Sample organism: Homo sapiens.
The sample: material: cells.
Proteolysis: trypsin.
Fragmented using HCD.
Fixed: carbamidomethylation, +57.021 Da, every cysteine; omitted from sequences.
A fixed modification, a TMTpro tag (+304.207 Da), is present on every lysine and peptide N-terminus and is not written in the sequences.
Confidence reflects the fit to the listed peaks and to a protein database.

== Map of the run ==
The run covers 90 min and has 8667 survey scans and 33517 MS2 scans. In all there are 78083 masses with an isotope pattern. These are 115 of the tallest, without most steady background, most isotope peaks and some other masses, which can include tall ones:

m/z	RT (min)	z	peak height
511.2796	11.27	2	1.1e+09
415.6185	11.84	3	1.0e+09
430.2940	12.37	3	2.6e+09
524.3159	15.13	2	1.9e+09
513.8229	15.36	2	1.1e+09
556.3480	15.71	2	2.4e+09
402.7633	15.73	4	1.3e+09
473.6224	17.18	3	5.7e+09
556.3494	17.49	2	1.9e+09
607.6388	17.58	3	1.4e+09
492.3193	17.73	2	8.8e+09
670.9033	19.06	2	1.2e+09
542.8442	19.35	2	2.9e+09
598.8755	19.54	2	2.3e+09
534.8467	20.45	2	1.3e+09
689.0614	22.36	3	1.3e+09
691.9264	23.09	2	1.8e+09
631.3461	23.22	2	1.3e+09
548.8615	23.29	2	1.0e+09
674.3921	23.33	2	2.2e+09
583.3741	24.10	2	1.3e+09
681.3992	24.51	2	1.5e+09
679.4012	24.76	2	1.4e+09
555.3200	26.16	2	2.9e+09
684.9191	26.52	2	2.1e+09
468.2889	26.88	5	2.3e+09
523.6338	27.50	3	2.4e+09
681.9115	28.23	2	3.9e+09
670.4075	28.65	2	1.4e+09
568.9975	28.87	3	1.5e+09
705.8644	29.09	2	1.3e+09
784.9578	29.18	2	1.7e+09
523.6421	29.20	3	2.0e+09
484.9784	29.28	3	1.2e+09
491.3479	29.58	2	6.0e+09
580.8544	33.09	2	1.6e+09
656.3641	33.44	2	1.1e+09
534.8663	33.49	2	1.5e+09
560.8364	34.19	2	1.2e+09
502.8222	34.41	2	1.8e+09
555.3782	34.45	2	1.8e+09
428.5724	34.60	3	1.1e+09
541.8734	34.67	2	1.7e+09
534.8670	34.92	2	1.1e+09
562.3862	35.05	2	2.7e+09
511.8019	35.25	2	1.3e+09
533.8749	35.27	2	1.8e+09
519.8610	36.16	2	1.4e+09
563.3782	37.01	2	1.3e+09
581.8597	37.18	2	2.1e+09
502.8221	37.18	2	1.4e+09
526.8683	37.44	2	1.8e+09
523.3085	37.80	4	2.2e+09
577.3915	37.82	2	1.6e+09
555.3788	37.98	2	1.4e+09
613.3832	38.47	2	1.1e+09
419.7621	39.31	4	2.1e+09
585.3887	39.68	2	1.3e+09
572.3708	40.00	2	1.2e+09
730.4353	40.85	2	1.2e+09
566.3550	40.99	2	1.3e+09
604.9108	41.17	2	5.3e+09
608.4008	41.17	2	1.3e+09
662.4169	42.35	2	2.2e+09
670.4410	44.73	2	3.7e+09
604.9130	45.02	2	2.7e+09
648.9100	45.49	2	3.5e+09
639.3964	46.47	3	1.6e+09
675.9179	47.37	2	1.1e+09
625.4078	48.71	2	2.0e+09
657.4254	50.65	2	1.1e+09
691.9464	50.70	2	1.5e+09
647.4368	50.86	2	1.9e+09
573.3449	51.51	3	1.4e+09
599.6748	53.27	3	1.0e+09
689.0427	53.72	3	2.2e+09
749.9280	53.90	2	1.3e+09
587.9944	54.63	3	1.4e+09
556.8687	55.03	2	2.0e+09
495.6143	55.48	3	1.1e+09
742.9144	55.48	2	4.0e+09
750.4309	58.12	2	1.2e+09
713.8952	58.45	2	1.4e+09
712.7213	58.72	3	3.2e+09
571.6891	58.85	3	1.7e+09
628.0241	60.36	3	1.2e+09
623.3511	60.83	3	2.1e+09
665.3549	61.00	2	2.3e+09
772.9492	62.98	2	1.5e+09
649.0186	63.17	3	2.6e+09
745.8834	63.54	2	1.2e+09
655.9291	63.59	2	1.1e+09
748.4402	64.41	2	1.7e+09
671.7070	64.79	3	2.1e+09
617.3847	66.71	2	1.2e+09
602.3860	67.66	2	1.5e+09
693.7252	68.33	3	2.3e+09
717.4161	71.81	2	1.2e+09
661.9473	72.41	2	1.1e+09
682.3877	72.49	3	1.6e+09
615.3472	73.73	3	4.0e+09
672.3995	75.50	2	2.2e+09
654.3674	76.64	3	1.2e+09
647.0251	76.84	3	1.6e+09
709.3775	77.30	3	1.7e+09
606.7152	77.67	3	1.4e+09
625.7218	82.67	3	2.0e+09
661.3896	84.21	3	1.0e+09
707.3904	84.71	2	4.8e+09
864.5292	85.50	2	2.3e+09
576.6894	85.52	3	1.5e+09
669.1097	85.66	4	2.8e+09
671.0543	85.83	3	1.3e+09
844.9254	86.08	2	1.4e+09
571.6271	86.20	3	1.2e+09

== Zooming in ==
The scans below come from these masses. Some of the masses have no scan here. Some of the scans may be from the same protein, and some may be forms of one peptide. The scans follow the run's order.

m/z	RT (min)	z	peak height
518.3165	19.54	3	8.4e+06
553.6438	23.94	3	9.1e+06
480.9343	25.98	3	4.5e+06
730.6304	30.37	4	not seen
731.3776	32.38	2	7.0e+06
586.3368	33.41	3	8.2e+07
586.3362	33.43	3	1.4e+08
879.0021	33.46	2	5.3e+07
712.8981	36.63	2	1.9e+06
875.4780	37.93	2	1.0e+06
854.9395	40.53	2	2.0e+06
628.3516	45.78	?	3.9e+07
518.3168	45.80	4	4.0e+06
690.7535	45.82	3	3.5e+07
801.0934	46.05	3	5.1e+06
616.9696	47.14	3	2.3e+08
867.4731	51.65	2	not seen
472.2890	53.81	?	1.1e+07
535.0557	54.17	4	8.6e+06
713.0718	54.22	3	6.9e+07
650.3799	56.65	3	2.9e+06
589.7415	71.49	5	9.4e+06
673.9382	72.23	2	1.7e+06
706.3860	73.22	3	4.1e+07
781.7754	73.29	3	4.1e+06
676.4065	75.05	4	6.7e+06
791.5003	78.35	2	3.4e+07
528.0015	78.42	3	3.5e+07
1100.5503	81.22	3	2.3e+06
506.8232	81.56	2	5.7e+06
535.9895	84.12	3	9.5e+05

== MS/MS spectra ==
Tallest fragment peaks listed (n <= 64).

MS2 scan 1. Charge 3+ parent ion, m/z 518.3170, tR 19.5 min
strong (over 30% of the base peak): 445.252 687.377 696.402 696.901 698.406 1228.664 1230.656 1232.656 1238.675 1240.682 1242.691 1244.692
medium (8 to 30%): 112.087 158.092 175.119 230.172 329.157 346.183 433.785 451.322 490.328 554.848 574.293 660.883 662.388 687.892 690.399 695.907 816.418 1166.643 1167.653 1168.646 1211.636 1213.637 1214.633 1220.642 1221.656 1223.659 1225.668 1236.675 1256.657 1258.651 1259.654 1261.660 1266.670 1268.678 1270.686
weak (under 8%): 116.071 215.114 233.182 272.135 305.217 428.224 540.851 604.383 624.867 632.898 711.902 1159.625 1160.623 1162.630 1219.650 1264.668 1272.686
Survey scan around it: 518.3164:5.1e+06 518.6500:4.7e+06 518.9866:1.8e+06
Ion assignments: y1 +R (175.12); y4 +GGG (346.18); y5 +V (445.25); y6 +E (574.29); y7 +I (687.38); y8 +E (816.42); b2²⁺ +KE (433.79); b3²⁺ +I (490.33); b4²⁺ +E (554.85); b5²⁺ +V (604.38); b6²⁺ +G (632.90); y1-NH3 (158.09); y2-NH3 (215.11); y3-NH3 (272.14); y4-NH3 (329.16); y5-NH3 (428.22); imm(R-NH3) (112.09); intact tag (305.22)
Putative peptide: KEIEVGGGR (confident)
From: Small ribosomal subunit protein eS7 (RPS7, P62081)

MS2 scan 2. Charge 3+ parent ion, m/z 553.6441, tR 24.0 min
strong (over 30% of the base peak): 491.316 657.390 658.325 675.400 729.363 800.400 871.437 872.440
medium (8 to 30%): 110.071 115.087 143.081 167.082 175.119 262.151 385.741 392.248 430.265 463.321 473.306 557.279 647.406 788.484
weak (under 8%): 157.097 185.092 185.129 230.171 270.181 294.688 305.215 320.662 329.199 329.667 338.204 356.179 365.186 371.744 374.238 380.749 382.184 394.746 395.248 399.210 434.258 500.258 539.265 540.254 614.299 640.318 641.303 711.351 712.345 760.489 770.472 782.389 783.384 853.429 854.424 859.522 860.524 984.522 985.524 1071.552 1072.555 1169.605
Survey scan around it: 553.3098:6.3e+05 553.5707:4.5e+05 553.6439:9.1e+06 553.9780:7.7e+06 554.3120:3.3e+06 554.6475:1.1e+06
Ion assignments: y1 +R (175.12); y2 +S (262.15); y3 +H (399.21); y4 +T (500.26); y5 +G (557.28); y6 +T (658.33); y6²⁺ (329.67); y7 +A (729.36); y7²⁺ (365.19); y8 +A (800.40); y9 +A (871.44); y10 +I (984.52); y11 +S (1071.55); b1 +S (392.25); b2 +V (491.32); b4 +PS (675.40); b5 +I (788.48); b6 +A (859.52); y3-NH3 (382.18); y5-H2O (539.27); y5-NH3 (540.25); y6-H2O (640.32); y6-NH3 (641.30); y6-H2O²⁺ (320.66); y7-H2O (711.35); y7-H2O²⁺ (356.18); y8-H2O (782.39); y9-H2O (853.43); b2-H2O (473.31); b4-H2O (657.39); b5-H2O (770.47); a2 (463.32); a4 (647.41); a5 (760.49); internal AA-CO (115.09); internal AA (143.08); internal PS-CO (157.10); internal PS-H2O (167.08); internal PS (185.09); internal IA (185.13); imm(H) (110.07); intact tag (305.22); b6 13C (860.52)
Putative peptide: SVPSIAAATGTHSR (confident)
From: Angiomotin-like protein 1 (AMOTL1, Q8IY63)

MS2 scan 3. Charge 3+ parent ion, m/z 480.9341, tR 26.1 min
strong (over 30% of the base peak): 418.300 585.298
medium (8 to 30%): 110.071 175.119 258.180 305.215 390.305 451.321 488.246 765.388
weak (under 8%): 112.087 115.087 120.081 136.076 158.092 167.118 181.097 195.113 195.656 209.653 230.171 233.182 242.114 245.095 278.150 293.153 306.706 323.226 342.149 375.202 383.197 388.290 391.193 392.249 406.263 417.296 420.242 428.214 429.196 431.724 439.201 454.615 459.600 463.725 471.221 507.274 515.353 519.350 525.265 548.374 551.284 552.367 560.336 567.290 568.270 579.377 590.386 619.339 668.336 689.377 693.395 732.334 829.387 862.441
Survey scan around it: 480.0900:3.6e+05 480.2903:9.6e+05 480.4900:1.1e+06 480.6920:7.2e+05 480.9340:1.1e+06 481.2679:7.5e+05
Ion assignments: y1 +R (175.12); y3 +SE (391.19); y4 +P (488.25); y5 +P (585.30); y5²⁺ (293.15); y6 +M(+15.99) (732.33); y7 +P (829.39); y8²⁺ +P (463.73); b1 +L (418.30); b2 +P (515.35); y1-NH3 (158.09); y4-NH3 (471.22); y5-H2O (567.29); y5-NH3 (568.27); y6-CH4SO (668.34); y7-CH4SO (765.39); y8-CH4SO (862.44); y8-CH4SO²⁺ (431.72); a1 (390.31); precursor-CH4SO³⁺ (459.60); internal PP-CO (167.12); internal PP (195.11); internal PM(+15.99) (245.10); internal PPM(+15.99) (342.15); internal PPPM(+15.99) (439.20); imm(R-NH3) (112.09); intact tag (305.22)
Putative peptide: LPPPM(+15.99)PPSER (confident)
From: Calcium homeostasis endoplasmic reticulum protein (CHERP, Q8IWX8)

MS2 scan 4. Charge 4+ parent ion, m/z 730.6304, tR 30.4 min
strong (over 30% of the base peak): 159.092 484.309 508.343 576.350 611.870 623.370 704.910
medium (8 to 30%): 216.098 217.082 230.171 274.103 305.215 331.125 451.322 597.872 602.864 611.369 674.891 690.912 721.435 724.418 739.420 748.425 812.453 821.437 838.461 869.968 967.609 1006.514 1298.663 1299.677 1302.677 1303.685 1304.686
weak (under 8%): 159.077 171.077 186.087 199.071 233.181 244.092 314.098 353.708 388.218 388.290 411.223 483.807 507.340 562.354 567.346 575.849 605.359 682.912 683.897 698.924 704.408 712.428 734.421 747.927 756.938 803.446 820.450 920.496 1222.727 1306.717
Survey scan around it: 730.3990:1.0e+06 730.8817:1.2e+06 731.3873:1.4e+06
Ion assignments: y1 +K (451.32); y2 +G (508.34); b3 +KTE (967.61); b3²⁺ (484.31); b5²⁺ +PS (576.35); b6 +A (1222.73); b6²⁺ (611.87); b7²⁺ +W (704.91); b8²⁺ +S (748.43); b9²⁺ +Q (812.45); b10²⁺ +D (869.97); b11²⁺ +T (920.50); b13²⁺ +GD (1006.51); y3-NH3 (605.36); y4-NH3²⁺ (353.71); y5-NH3 (820.45); b5-H2O²⁺ (567.35); b6-H2O²⁺ (602.86); b8-H2O²⁺ (739.42); b9-H2O²⁺ (803.45); internal SA (159.08); internal AN (186.09); internal DT-H2O (199.07); internal SQ (216.10); internal DT (217.08); internal QD (244.09); internal DTG (274.10); internal SQD (331.13); imm(W) (159.09); intact tag (305.22)
Putative peptide: KTEPSAWSQDTGDANTNGK (fairly confident)
From: Protein LYRIC (MTDH, Q86UE4)

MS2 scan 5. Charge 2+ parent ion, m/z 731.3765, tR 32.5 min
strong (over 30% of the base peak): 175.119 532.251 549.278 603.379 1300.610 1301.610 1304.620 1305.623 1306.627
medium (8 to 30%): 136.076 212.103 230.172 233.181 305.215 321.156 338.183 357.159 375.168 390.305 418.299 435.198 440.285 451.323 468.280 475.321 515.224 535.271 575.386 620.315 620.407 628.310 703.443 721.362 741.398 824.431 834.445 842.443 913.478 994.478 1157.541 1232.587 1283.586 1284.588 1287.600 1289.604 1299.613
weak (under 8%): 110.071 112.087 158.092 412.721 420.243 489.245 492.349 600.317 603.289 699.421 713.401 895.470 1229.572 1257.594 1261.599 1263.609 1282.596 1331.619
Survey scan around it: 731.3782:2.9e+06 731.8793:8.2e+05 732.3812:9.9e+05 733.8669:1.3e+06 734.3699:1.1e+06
Ion assignments: y1 +R (175.12); y2 +Y (338.18); y4 +PN (549.28); y5 +A (620.32); y6 +T (721.36); y7 +L (834.45); y8 +C (994.48); b1 +Y (468.28); b2 +C (628.31); b3 +L (741.40); b4 +T (842.44); b5 +A (913.48); y1-NH3 (158.09); y2-NH3 (321.16); y3-NH3 (435.20); y4-NH3 (532.25); y5-NH3 (603.29); b4-H2O (824.43); b5-H2O (895.47); a1 (440.29); a2 (600.32); a3 (713.40); internal CLT-H2O (357.16); internal CLT (375.17); imm(R-NH3) (112.09); imm(Y) (136.08); intact tag (305.22)
Putative peptide: YCLTAPNYR (confident)
From: Transcription initiation factor TFIID subunit 9 (TAF9, Q16594) (or a close relative)

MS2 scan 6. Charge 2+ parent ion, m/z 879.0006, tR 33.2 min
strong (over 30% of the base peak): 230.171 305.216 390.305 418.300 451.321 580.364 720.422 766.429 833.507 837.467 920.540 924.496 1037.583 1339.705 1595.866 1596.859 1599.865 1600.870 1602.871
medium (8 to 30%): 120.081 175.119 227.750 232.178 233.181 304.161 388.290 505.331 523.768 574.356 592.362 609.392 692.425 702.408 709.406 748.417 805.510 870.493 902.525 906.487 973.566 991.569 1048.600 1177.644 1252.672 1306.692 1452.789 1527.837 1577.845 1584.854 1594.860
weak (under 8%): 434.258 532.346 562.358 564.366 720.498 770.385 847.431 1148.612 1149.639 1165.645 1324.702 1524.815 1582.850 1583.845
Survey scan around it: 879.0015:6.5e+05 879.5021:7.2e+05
Ion assignments: y1 +K (451.32); y2 +E (580.36); y3 +E (709.41); y4 +G (766.43); y5 +A (837.47); y6 +S (924.50); y7 +I (1037.58); y8 +Q (1165.65); y9 +S (1252.67); y10 +S (1339.71); b1 +L (418.30); b2 +S (505.33); b3 +S (592.36); b4 +Q (720.42); b5 +I (833.51); b6 +S (920.54); b7 +A (991.57); b8 +G (1048.60); b9 +E (1177.64); b10 +E (1306.69); y2-H2O (562.36); y4-H2O (748.42); y6-H2O (906.49); y8-NH3 (1148.61); b3-H2O (574.36); b4-H2O (702.41); b6-H2O (902.53); b7-H2O (973.57); a1 (390.31); a3 (564.37); a4 (692.43); a5 (805.51); a9 (1149.64); precursor-NH3²⁺ (870.49); intact tag (305.22)
Putative peptide: LSSQISAGEEK (confident)
From: Protein LYRIC (MTDH, Q86UE4)

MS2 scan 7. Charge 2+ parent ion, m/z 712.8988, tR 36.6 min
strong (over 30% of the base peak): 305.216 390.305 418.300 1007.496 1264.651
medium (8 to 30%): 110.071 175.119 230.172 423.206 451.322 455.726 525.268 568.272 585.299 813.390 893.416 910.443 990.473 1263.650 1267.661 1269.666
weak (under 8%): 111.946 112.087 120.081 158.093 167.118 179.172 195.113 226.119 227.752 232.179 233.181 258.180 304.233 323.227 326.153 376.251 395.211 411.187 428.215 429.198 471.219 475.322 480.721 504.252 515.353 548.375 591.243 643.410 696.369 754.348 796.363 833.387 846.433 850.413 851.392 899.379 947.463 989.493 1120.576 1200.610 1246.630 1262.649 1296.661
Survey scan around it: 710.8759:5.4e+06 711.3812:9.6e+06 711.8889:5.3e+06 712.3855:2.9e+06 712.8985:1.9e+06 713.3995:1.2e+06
Relative to scan 3, this peptide measures about 16.00 Da lighter. Recurring here: that scan's b1, b2, y1 and y5. Moved by the same mass, divided by the ion's charge: scan 3's y7 to 813.39, y8²⁺ to 455.73.
Ion assignments: y1 +R (175.12); y5 (585.30); y7 +PM (813.39); y8 +P (910.44); y8²⁺ (455.73); y9 +P (1007.50); y9²⁺ (504.25); b1 +L (418.30); b2 +P (515.35); y1-NH3 (158.09); y4-NH3 (471.22); y5-NH3 (568.27); y7-NH3 (796.36); y8-NH3 (893.42); y9-H2O (989.49); y9-NH3 (990.47); a1 (390.31); internal PP-CO (167.12); internal PP (195.11); internal PPM (326.15); internal PPSE (411.19); internal PPPM (423.21); imm(R-NH3) (112.09); intact tag (305.22)
Putative peptide: LPPPMPPSER (confident)
From: Calcium homeostasis endoplasmic reticulum protein (CHERP, Q8IWX8)

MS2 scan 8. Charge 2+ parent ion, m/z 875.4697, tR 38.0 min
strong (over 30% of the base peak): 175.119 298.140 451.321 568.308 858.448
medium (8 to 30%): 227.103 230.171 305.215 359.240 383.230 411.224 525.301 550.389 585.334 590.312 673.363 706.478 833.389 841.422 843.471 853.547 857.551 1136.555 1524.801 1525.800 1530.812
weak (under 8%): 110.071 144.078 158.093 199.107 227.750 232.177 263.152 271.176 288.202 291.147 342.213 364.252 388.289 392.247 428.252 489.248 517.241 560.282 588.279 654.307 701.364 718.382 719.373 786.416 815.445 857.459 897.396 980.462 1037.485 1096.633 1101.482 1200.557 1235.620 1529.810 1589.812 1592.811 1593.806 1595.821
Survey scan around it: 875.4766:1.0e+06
Ion assignments: y1 +K (451.32); y2 +V (550.39); y4 +GV (706.48); y5 +F (853.55); y7 +QD (1096.63); b1 +S (392.25); b3 +M(+15.99)D (654.31); b5 +QD (897.40); b7 +FG (1101.48); b8 +V (1200.56); b3-CH4SO (590.31); b6-CH4SO (980.46); b7-CH4SO (1037.49); b8-CH4SO (1136.56); b9-CH4SO (1235.62); a1 (364.25); precursor-CH4SO²⁺ (843.47); intact tag (305.22)
Putative peptide: SM(+15.99)DQDFGVVK (fairly confident)
From: Segment polarity protein dishevelled homolog DVL-2 (DVL2, O14641) (or a close relative)

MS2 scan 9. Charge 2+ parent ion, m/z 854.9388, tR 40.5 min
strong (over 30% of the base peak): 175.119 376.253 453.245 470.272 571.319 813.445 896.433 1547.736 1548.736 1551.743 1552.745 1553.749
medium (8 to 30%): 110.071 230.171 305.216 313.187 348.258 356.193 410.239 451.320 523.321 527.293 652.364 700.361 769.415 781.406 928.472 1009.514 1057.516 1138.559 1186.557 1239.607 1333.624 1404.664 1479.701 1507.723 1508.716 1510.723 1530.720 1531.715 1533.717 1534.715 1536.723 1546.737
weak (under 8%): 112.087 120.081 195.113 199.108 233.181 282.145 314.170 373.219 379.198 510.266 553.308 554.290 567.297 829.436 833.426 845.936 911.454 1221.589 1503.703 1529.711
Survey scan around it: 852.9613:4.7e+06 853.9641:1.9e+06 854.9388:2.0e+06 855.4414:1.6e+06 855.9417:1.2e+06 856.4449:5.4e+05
Ion assignments: y1 +R (175.12); y3 +PT (373.22); y4 +P (470.27); y5 +T (571.32); y6 +E (700.36); y7 +I (813.45); y8 +D (928.47); y9 +E (1057.52); y10 +E (1186.56); y11 +F (1333.62); b1 +A (376.25); b2 +F (523.32); b3 +E (652.36); b4 +E (781.41); b5 +D (896.43); b6 +I (1009.51); b7 +E (1138.56); b8 +T (1239.61); y3-NH3 (356.19); y4-NH3 (453.25); y5-H2O (553.31); y5-NH3 (554.29); y8-NH3 (911.45); b8-H2O (1221.59); a1 (348.26); precursor-H2O²⁺ (845.94); internal PP (195.11); internal TP (199.11); imm(R-NH3) (112.09); imm(F) (120.08); intact tag (305.22)
Putative peptide: AFEEDIETPPTR (confident)
From: Chromodomain-helicase-DNA-binding protein 7 (CHD7, Q9P2D1)

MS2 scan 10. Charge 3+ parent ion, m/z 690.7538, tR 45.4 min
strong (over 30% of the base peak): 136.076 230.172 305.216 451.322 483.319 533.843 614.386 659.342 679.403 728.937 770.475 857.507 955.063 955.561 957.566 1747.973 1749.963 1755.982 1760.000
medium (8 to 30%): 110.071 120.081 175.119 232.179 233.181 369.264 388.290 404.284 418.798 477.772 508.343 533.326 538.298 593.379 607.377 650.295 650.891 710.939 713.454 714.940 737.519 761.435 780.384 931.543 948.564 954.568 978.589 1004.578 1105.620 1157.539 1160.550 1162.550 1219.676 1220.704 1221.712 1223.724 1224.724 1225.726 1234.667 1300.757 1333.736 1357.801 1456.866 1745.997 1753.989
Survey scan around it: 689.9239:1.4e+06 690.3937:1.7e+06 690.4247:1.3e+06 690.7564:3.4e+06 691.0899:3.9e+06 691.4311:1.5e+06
Ion assignments: y1 +K (451.32); y2 +Y (614.39); y3 +V (713.45); y4 +G (770.48); y5 +S (857.51); y6 +F (1004.58); y7 +T (1105.62); y8 +E (1234.67); y9 +V (1333.74); b1 +K (737.52); b1²⁺ (369.26); b2²⁺ +V (418.80); b3²⁺ +E (483.32); b4²⁺ +T (533.84); b5²⁺ +F (607.38); b6²⁺ +S (650.89); b7 +G (1357.80); b7²⁺ (679.40); b8 +V (1456.87); b8²⁺ (728.94); imm(F) (120.08); imm(Y) (136.08); intact tag (305.22)
Putative peptide: KVETFSGVYK (confident)
From: Small ribosomal subunit protein eS7 (RPS7, P62081)

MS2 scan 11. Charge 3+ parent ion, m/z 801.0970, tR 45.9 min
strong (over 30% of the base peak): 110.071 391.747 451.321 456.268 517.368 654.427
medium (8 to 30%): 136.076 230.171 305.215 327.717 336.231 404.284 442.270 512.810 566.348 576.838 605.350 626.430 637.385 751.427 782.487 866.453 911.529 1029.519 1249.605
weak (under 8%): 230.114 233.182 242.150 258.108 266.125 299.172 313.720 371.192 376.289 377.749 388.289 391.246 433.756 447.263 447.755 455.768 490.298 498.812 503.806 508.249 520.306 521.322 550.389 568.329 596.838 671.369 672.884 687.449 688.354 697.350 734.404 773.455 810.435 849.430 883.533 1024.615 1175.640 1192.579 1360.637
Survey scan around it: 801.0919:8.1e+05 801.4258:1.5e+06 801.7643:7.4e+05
Ion assignments: y1 +K (451.32); y2 +D (566.35); y3 +A (637.39); y4 +N (751.43); y5 +D (866.45); y6 +Y (1029.52); y7 +Y (1192.58); y8 +G (1249.61); b1 +V (404.28); b2 +L (517.37); b3 +H (654.43); b3²⁺ (327.72); b4 +Q (782.49); b4²⁺ (391.75); b5 +E (911.53); b5²⁺ (456.27); b6 +L (1024.62); b6²⁺ (512.81); b7²⁺ +Q (576.84); b8²⁺ +G (605.35); y4-NH3 (734.40); y5-NH3 (849.43); y9-NH3 (1360.64); b5-H2O²⁺ (447.26); b5-NH3²⁺ (447.76); b6-H2O²⁺ (503.81); b7-NH3²⁺ (568.33); b8-NH3²⁺ (596.84); a1 (376.29); a3 (626.43); a5 (883.53); internal QE-CO (230.11); internal LQ (242.15); internal QE (258.11); internal HQ (266.13); internal LQG (299.17); internal QEL (371.19); internal LHQE (508.25); imm(H) (110.07); imm(Y) (136.08); intact tag (305.22)
Putative peptide: VLHQELQGYYDNADK (confident)
From: Angiomotin-like protein 1 (AMOTL1, Q8IY63)

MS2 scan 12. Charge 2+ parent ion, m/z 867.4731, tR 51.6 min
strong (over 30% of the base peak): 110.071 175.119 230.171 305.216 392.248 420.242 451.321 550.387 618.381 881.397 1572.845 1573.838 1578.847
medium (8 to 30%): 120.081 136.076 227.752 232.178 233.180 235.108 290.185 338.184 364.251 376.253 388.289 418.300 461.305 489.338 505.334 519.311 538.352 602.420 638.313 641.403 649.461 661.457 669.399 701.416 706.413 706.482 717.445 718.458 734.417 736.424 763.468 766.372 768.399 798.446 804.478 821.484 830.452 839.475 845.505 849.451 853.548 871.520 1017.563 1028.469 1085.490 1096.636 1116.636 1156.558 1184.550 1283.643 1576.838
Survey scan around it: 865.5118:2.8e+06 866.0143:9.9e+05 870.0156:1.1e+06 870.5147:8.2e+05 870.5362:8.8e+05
Compared with scan 8, this peptide measures about 15.99 Da lighter. Shared peaks include that scan's b1, y1, y2, y4, y5 and y7. Shifted by that mass: scan 8's b3 to 638.31, b5 to 881.40, b7 to 1085.49, b8 to 1184.55.
Ion assignments: y1 +K (451.32); y2 +V (550.39); y3 +V (649.46); y4 +G (706.48); y5 +F (853.55); y7 +QD (1096.64); b1 +S (392.25); b3 +MD (638.31); b4 +Q (766.37); b5 +D (881.40); b6 +F (1028.47); b7 +G (1085.49); b8 +V (1184.55); b9 +V (1283.64); a1 (364.25); a8 (1156.56); imm(F) (120.08); intact tag (305.22)
Putative peptide: SMDQDFGVVK (confident)
From: Segment polarity protein dishevelled homolog DVL-2 (DVL2, O14641) (or a close relative)

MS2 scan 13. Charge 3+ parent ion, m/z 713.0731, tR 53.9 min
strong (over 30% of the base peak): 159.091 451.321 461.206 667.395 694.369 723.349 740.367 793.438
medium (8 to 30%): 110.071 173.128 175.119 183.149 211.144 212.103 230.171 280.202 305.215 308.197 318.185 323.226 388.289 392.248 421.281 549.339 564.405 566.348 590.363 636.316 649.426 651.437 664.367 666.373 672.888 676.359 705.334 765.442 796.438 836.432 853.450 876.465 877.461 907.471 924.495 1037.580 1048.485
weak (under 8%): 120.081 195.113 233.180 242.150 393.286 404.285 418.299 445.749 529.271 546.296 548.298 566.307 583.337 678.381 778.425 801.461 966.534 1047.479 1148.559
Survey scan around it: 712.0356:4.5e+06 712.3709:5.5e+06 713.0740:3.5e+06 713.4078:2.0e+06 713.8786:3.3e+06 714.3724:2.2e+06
Ion assignments: y1 +K (451.32); y2 +D (566.35); y3 +T (667.40); y4 +E (796.44); y5 +Q (924.50); y6 +L (1037.58); y9²⁺ +PPI (672.89); b1 +S (392.25); b3 +SS (566.31); b4 +Q (694.37); b5 +V (793.44); y4-H2O (778.43); y5-NH3 (907.47); b3-H2O (548.30); b4-H2O (676.36); a4 (666.37); a5 (765.44); internal PI-CO (183.15); internal PP (195.11); internal PI (211.14); internal LQ (242.15); internal PPI (308.20); internal PPIL (421.28); internal PPILQ (549.34); internal PPILQE (678.38); intact tag (305.22)
Putative peptide: SSSQVPPILQETDK (confident)
From: Protein LYRIC (MTDH, Q86UE4)

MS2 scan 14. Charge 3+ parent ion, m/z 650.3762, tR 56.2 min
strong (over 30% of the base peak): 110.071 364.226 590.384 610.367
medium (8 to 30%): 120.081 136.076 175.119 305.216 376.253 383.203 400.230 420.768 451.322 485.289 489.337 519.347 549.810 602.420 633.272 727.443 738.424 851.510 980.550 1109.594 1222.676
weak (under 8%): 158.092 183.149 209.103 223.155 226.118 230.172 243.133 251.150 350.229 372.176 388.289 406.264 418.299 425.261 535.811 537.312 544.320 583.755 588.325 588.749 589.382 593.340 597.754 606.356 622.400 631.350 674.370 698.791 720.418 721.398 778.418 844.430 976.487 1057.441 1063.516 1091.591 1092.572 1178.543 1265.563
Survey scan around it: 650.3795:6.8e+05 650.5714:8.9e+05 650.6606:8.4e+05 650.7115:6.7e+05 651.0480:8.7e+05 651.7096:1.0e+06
Ion assignments: y1 +R (175.12); y3 +PQ (400.23); y5 +PL (610.37); y6 +Q (738.42); y7 +L (851.51); y8 +E (980.55); y9 +E (1109.59); y10 +L (1222.68); b1 +T (406.26); b2 +L (519.35); b3 +A (590.38); b4 +H (727.44); b4²⁺ (364.23); b5²⁺ +L (420.77); b6²⁺ +E (485.29); b7²⁺ +E (549.81); b8²⁺ +L (606.36); y1-NH3 (158.09); y3-NH3 (383.20); y5-NH3 (593.34); y6-NH3 (721.40); y9-H2O (1091.59); y9-NH3 (1092.57); internal AH (209.10); internal HL-CO (223.16); internal QP (226.12); internal LE (243.13); internal HL (251.15); internal LEE (372.18); imm(H) (110.07); intact tag (305.22)
Putative peptide: TLAHLEELQPLPQR (confident)
From: Integrator complex assembly factor BRAT1 (BRAT1, Q6PJG6)

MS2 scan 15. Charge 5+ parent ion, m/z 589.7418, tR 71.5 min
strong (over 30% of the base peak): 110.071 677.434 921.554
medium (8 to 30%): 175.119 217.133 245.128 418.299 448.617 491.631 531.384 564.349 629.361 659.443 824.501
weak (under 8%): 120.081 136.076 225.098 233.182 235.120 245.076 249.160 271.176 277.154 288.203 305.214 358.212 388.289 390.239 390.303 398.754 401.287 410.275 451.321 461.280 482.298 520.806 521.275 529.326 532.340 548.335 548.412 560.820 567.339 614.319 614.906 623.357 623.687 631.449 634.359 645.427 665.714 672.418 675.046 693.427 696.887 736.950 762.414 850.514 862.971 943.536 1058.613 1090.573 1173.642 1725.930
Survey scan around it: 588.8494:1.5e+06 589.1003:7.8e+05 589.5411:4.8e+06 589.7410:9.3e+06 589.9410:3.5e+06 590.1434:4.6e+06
Ion assignments: y1 +R (175.12); y2 +I (288.20); y3 +I (401.29); y4 +Y (564.35); y5 +I (677.43); y6 +F (824.50); y7 +P (921.55); y7²⁺ (461.28); y8 +H (1058.61); y9 +D (1173.64); y16³⁺ (762.41); b1 +I (418.30); b2 +L (531.38); b3 +Q (659.44); b4²⁺ +H (398.75); b5²⁺ +K (614.91); b5³⁺ (410.28); b6²⁺ +D (672.42); b6³⁺ (448.62); b7²⁺ +E (736.95); b7³⁺ (491.63); b8³⁺ +L (529.33); b9²⁺ +N (850.51); b9³⁺ (567.34); b11²⁺ +AD (943.54); b11³⁺ (629.36); b12³⁺ +H (675.05); y2-NH3 (271.18); b4-NH3²⁺ (390.24); a1 (390.30); a3 (631.45); internal PF-CO (217.13); internal HP (235.12); internal DE (245.08); internal PF (245.13); internal IY-CO (249.16); internal IY (277.15); internal PFI (358.21); internal PFIY (521.28); internal KD (548.34); internal PFIYI (634.36); imm(H) (110.07); imm(F) (120.08); imm(Y) (136.08); intact tag (305.21)
Putative peptide: ILQHKDELNADHPFIYIIR as its M+1 isotope (confident)
From: Serpin B5 (SERPINB5, P36952)

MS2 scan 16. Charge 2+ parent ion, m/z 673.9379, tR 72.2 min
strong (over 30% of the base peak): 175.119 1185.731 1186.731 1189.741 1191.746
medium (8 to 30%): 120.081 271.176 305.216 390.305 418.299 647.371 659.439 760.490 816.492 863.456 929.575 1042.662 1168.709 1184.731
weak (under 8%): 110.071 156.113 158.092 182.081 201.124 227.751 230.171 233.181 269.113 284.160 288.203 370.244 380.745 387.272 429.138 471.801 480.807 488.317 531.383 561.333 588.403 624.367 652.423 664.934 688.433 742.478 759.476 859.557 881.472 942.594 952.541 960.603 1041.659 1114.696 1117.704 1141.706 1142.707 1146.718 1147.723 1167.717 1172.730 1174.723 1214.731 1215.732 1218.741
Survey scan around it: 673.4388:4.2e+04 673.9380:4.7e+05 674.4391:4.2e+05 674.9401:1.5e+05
Ion assignments: y1 +R (175.12); y2 +L (288.20); y3 +V (387.27); y4 +T (488.32); y6 +TV (688.43); y7 +A (759.48); y8 +G (816.49); y9 +L (929.58); b1 +L (418.30); b2 +L (531.38); b3 +G (588.40); b4 +A (659.44); b5 +T (760.49); b6 +V (859.56); b7 +T (960.60); y1-NH3 (158.09); y2-NH3 (271.18); y3-NH3 (370.24); b5-H2O (742.48); b7-H2O (942.59); b8-H2O (1041.66); a1 (390.31); precursor-H2O²⁺ (664.93); intact tag (305.22)
Putative peptide: LLGATVTVLR (confident)
From: Integrator complex assembly factor BRAT1 (BRAT1, Q6PJG6)

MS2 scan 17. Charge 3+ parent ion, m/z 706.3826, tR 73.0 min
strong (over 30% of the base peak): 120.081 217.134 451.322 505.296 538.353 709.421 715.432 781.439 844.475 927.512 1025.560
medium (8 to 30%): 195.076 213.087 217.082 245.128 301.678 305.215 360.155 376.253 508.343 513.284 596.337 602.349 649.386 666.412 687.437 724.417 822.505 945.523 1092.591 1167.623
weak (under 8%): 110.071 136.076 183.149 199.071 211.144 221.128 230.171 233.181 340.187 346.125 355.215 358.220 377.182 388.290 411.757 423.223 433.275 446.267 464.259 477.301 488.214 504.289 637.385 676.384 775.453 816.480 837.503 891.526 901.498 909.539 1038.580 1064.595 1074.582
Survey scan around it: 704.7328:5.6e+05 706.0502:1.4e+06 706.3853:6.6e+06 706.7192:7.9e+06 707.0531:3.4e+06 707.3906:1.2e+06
Ion assignments: y1 +K (451.32); y2 +S (538.35); y3 +Q (666.41); y4 +D (781.44); y6 +PF (1025.56); y6²⁺ (513.28); b1 +A (376.25); b2 +E (505.30); b3 +P (602.35); b4 +L (715.43); b5 +E (844.48); b6 +T (945.52); b7 +F (1092.59); y3-NH3 (649.39); b6-H2O (927.51); b7-H2O (1074.58); a2 (477.30); a4 (687.44); a5 (816.48); a7 (1064.60); internal PL-CO (183.15); internal PL (211.14); internal FP-CO (217.13); internal FP (245.13); internal EPL (340.19); internal PFD (360.16); internal PFDQ (488.21); imm(F) (120.08); intact tag (305.22)
Putative peptide: AEPLETFPFDQSK (fairly confident)
From: Sulfide:quinone oxidoreductase, mitochondrial (SQOR, Q9Y6N5)
Probably mixed in: QYIISEELISEGK, 3+, precursor 706.40. Ions: y2 (508.34); b2 (596.34); y3 (637.39); b3 (709.42); y4 (724.42); b4 (822.51); y5 (837.50); b5 (909.54); b6 (1038.58); b7 (1167.62)

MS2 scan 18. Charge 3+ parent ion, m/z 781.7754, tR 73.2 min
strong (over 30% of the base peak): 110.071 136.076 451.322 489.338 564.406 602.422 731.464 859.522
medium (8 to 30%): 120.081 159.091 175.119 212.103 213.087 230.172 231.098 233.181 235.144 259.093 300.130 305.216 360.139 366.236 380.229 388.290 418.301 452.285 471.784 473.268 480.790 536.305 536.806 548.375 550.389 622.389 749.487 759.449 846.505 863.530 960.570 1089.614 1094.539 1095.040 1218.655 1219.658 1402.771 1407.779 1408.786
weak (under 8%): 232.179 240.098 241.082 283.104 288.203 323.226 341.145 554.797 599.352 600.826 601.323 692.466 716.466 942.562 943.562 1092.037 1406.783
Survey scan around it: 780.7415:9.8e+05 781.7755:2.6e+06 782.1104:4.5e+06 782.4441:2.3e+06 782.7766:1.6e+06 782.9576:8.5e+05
Ion assignments: y1 +K (451.32); y2 +L (564.41); y3 +Q (692.47); y4 +G (749.49); y5 +N (863.53); b1 +I (418.30); b2 +A (489.34); b3 +L (602.42); b4 +E (731.46); b5 +Q (859.52); b6 +T (960.57); b7 +E (1089.61); b8 +E (1218.66); y5-NH3 (846.51); b6-H2O (942.56); internal TE-H2O (213.09); internal TE (231.10); internal EE-H2O (241.08); internal EE (259.09); internal NGQ (300.13); internal TEE (360.14); imm(Y) (136.08); intact tag (305.22); b6-H2O 13C (943.56); b8 13C (1219.66)
Putative peptide: IALEQTEEYVNGQLK (confident)
From: U6 snRNA-associated Sm-like protein LSm6 (LSM6, P62312)

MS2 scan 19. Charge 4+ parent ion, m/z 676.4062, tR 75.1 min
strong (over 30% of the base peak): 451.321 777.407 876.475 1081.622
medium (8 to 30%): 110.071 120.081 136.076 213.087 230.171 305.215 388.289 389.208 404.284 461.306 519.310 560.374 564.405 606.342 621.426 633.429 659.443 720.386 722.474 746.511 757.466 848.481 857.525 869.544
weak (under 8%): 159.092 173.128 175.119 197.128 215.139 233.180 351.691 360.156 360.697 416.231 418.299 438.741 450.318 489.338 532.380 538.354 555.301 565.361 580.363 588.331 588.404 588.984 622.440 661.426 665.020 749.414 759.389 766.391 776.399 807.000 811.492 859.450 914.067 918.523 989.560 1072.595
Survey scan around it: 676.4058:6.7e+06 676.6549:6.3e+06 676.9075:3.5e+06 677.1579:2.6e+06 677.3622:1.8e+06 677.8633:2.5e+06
Ion assignments: y1 +K (451.32); y2 +L (564.41); y3 +G (621.43); y4 +T (722.47); y5 +F (869.54); y7 +PD (1081.62); y8²⁺ +K (757.47); y9²⁺ +V (807.00); y10²⁺ +T (857.53); y11²⁺ +I (914.07); b1 +V (404.28); b2 +D (519.31); b3 +S (606.34); b4 +N (720.39); b5 +G (777.41); b6 +V (876.48); b7 +I (989.56); b10²⁺ +TVK (811.49); b3-H2O (588.33); b6-NH3 (859.45); b8-H2O (1072.60); a5 (749.41); a6 (848.48); internal IT-H2O (197.13); internal PD (213.09); internal IT (215.14); internal PDF (360.16); internal VK (532.38); internal TVK (633.43); internal ITVK (746.51); imm(F) (120.08); intact tag (305.22)
Putative peptide: VDSNGVITVKPDFTGLK (confident)
From: Tectonic-like complex member MKS1 (MKS1, Q9NXB0)

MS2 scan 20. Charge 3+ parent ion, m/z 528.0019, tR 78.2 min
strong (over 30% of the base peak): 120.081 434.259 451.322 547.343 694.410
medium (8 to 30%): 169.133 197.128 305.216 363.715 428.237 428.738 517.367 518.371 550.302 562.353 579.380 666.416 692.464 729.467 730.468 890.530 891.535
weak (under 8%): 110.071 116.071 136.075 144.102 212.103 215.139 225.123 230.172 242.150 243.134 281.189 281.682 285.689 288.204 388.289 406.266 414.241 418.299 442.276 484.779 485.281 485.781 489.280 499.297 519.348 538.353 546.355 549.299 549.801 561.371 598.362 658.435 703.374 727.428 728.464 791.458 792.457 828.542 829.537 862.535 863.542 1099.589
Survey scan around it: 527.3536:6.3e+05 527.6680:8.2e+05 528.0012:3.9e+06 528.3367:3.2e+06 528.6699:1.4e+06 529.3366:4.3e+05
Ion assignments: y1 +K (451.32); y2 +Q (579.38); y3 +L (692.46); b1 +E (434.26); b2 +L (547.34); b3 +F (694.41); b4 +P (791.46); b5 +V (890.53); y2-H2O (561.37); y2-NH3 (562.35); y2-NH3²⁺ (281.68); a1 (406.27); a2 (519.35); a3 (666.42); a5 (862.54); internal PV-CO (169.13); internal PV (197.13); internal LQ (242.15); imm(F) (120.08); intact tag (305.22)
Putative peptide: ELFPVLQK (confident)
From: Integrator complex assembly factor BRAT1 (BRAT1, Q6PJG6)

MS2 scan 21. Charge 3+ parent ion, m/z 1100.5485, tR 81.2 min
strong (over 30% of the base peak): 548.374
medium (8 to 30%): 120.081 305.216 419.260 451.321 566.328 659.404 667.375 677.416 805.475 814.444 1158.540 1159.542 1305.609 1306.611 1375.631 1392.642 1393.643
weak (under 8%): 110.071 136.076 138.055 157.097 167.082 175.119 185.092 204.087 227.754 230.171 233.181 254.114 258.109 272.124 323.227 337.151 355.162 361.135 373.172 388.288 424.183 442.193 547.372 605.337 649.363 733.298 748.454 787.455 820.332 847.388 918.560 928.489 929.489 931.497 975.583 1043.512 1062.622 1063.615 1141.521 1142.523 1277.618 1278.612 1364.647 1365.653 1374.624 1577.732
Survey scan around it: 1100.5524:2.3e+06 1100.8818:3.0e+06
Ion assignments: y1 +K (451.32); y2 +P (548.37); y3 +E (677.42); y4 +A (748.45); y5 +G (805.48); y6 +L (918.56); y7 +G (975.58); y8 +S (1062.62); b1 +N (419.26); b2 +F (566.33); b3 +T (667.38); b4 +F (814.44); b5 +N (928.49); b6 +D (1043.51); b7 +D (1158.54); b8 +F (1305.61); b9 +S (1392.64); y3-H2O (659.40); b3-H2O (649.36); b7-NH3 (1141.52); b9-H2O (1374.62); a8 (1277.62); a9 (1364.65); internal SP-CO (157.10); internal SP-H2O (167.08); internal SP (185.09); internal SPS-H2O (254.11); internal GAE (258.11); internal SPS (272.12); internal GAEP (355.16); internal SSAD (361.14); internal PSST (373.17); imm(F) (120.08); intact tag (305.22); b5 13C (929.49); b7-NH3 13C (1142.52); b7 13C (1159.54); b8 13C (1306.61); a9 13C (1365.65); b9-H2O 13C (1375.63); b9 13C (1393.64)
Putative peptide: NFTFNDDFSPSSTSSADLSGLGAEPK (confident)
From: Neurabin-1 (PPP1R9A, Q9ULJ8)

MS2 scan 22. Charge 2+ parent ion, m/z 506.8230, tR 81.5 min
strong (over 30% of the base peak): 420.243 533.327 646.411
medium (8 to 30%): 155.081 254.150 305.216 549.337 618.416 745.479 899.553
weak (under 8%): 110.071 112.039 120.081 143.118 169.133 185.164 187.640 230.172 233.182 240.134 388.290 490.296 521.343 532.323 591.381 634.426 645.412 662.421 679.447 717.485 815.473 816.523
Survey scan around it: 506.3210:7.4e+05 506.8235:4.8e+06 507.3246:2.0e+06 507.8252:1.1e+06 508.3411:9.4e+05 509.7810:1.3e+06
Ion assignments: no ion series assigned
Putative peptide: unidentified

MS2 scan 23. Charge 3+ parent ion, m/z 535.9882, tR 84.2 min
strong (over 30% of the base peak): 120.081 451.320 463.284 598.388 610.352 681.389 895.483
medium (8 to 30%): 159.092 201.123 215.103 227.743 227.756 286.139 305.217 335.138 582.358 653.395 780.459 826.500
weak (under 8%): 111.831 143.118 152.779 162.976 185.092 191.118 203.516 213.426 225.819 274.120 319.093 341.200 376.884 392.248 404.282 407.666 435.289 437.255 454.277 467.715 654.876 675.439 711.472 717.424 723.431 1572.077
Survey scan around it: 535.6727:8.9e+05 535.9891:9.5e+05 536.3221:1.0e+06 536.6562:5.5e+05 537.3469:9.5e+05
Ion assignments: y1 +K (451.32); y2 +F (598.39); y3 +L (711.47); y4 +D (826.50); b1 +S (392.25); b2 +A (463.28); b3 +F (610.35); b4 +A (681.39); b5 +V (780.46); b6 +D (895.48); a2 (435.29); a3 (582.36); a4 (653.40); internal VD (215.10); internal AVD (286.14); imm(F) (120.08); intact tag (305.22)
Putative peptide: SAFAVDLFK (confident)
From: Serpin B5 (SERPINB5, P36952)

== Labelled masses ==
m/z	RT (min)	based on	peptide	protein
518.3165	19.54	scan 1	KEIEVGGGR	RPS7
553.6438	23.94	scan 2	SVPSIAAATGTHSR	AMOTL1
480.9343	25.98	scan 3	LPPPM(+15.99)PPSER	CHERP
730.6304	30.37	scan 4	KTEPSAWSQDTGDANTNGK	MTDH
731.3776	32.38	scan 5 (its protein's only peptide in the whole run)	YCLTAPNYR	TAF9 (or a close relative) (rests on one peptide)
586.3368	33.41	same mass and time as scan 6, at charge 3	LSSQISAGEEK	MTDH
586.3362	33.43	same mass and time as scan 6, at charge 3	LSSQISAGEEK	MTDH
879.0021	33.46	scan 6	LSSQISAGEEK	MTDH
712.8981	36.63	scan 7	LPPPMPPSER	CHERP
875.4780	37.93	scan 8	SM(+15.99)DQDFGVVK	DVL2 (or a close relative)
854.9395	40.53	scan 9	AFEEDIETPPTR	CHD7
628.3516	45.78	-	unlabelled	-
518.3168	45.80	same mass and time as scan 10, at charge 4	KVETFSGVYK	RPS7
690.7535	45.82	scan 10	KVETFSGVYK	RPS7
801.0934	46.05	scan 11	VLHQELQGYYDNADK	AMOTL1
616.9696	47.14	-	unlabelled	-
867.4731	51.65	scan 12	SMDQDFGVVK	DVL2 (or a close relative)
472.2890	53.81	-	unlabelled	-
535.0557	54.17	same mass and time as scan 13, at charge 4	SSSQVPPILQETDK	MTDH
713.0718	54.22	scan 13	SSSQVPPILQETDK	MTDH
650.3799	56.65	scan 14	TLAHLEELQPLPQR	BRAT1
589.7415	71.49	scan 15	ILQHKDELNADHPFIYIIR as its M+1 isotope	SERPINB5
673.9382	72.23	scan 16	LLGATVTVLR	BRAT1
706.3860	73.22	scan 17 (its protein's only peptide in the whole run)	AEPLETFPFDQSK	SQOR (rests on one peptide)
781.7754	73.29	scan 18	IALEQTEEYVNGQLK	LSM6
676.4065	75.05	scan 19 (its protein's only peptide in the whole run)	VDSNGVITVKPDFTGLK	MKS1 (rests on one peptide)
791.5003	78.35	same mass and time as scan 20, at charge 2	ELFPVLQK	BRAT1
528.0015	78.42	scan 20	ELFPVLQK	BRAT1
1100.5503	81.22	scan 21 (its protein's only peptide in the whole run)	NFTFNDDFSPSSTSSADLSGLGAEPK	PPP1R9A (rests on one peptide)
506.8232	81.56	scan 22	unlabelled	-
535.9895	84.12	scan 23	SAFAVDLFK	SERPINB5

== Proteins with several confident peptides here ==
- Scans 1 and 10: 2 peptides of Small ribosomal subunit protein eS7 (RPS7, P62081). These scans cover residues 49-57 and 169-178 of its 194 residues.
- Scans 2 and 11: 2 peptides of Angiomotin-like protein 1 (AMOTL1, Q8IY63). These scans cover residues 454-468 and 793-806 of its 956 residues.
- Scans 4, 6 and 13: 3 peptides of Protein LYRIC (MTDH, Q86UE4). These scans cover residues 293-303, 316-334 and 532-545 of its 582 residues.
- Scans 14, 16 and 20: 3 peptides of Integrator complex assembly factor BRAT1 (BRAT1, Q6PJG6). These scans cover residues 368-381, 390-399 and 500-507 of its 821 residues.
- Scans 15 and 23: 2 peptides of Serpin B5 (SERPINB5, P36952). These scans cover residues 9-17 and 341-359 of its 375 residues.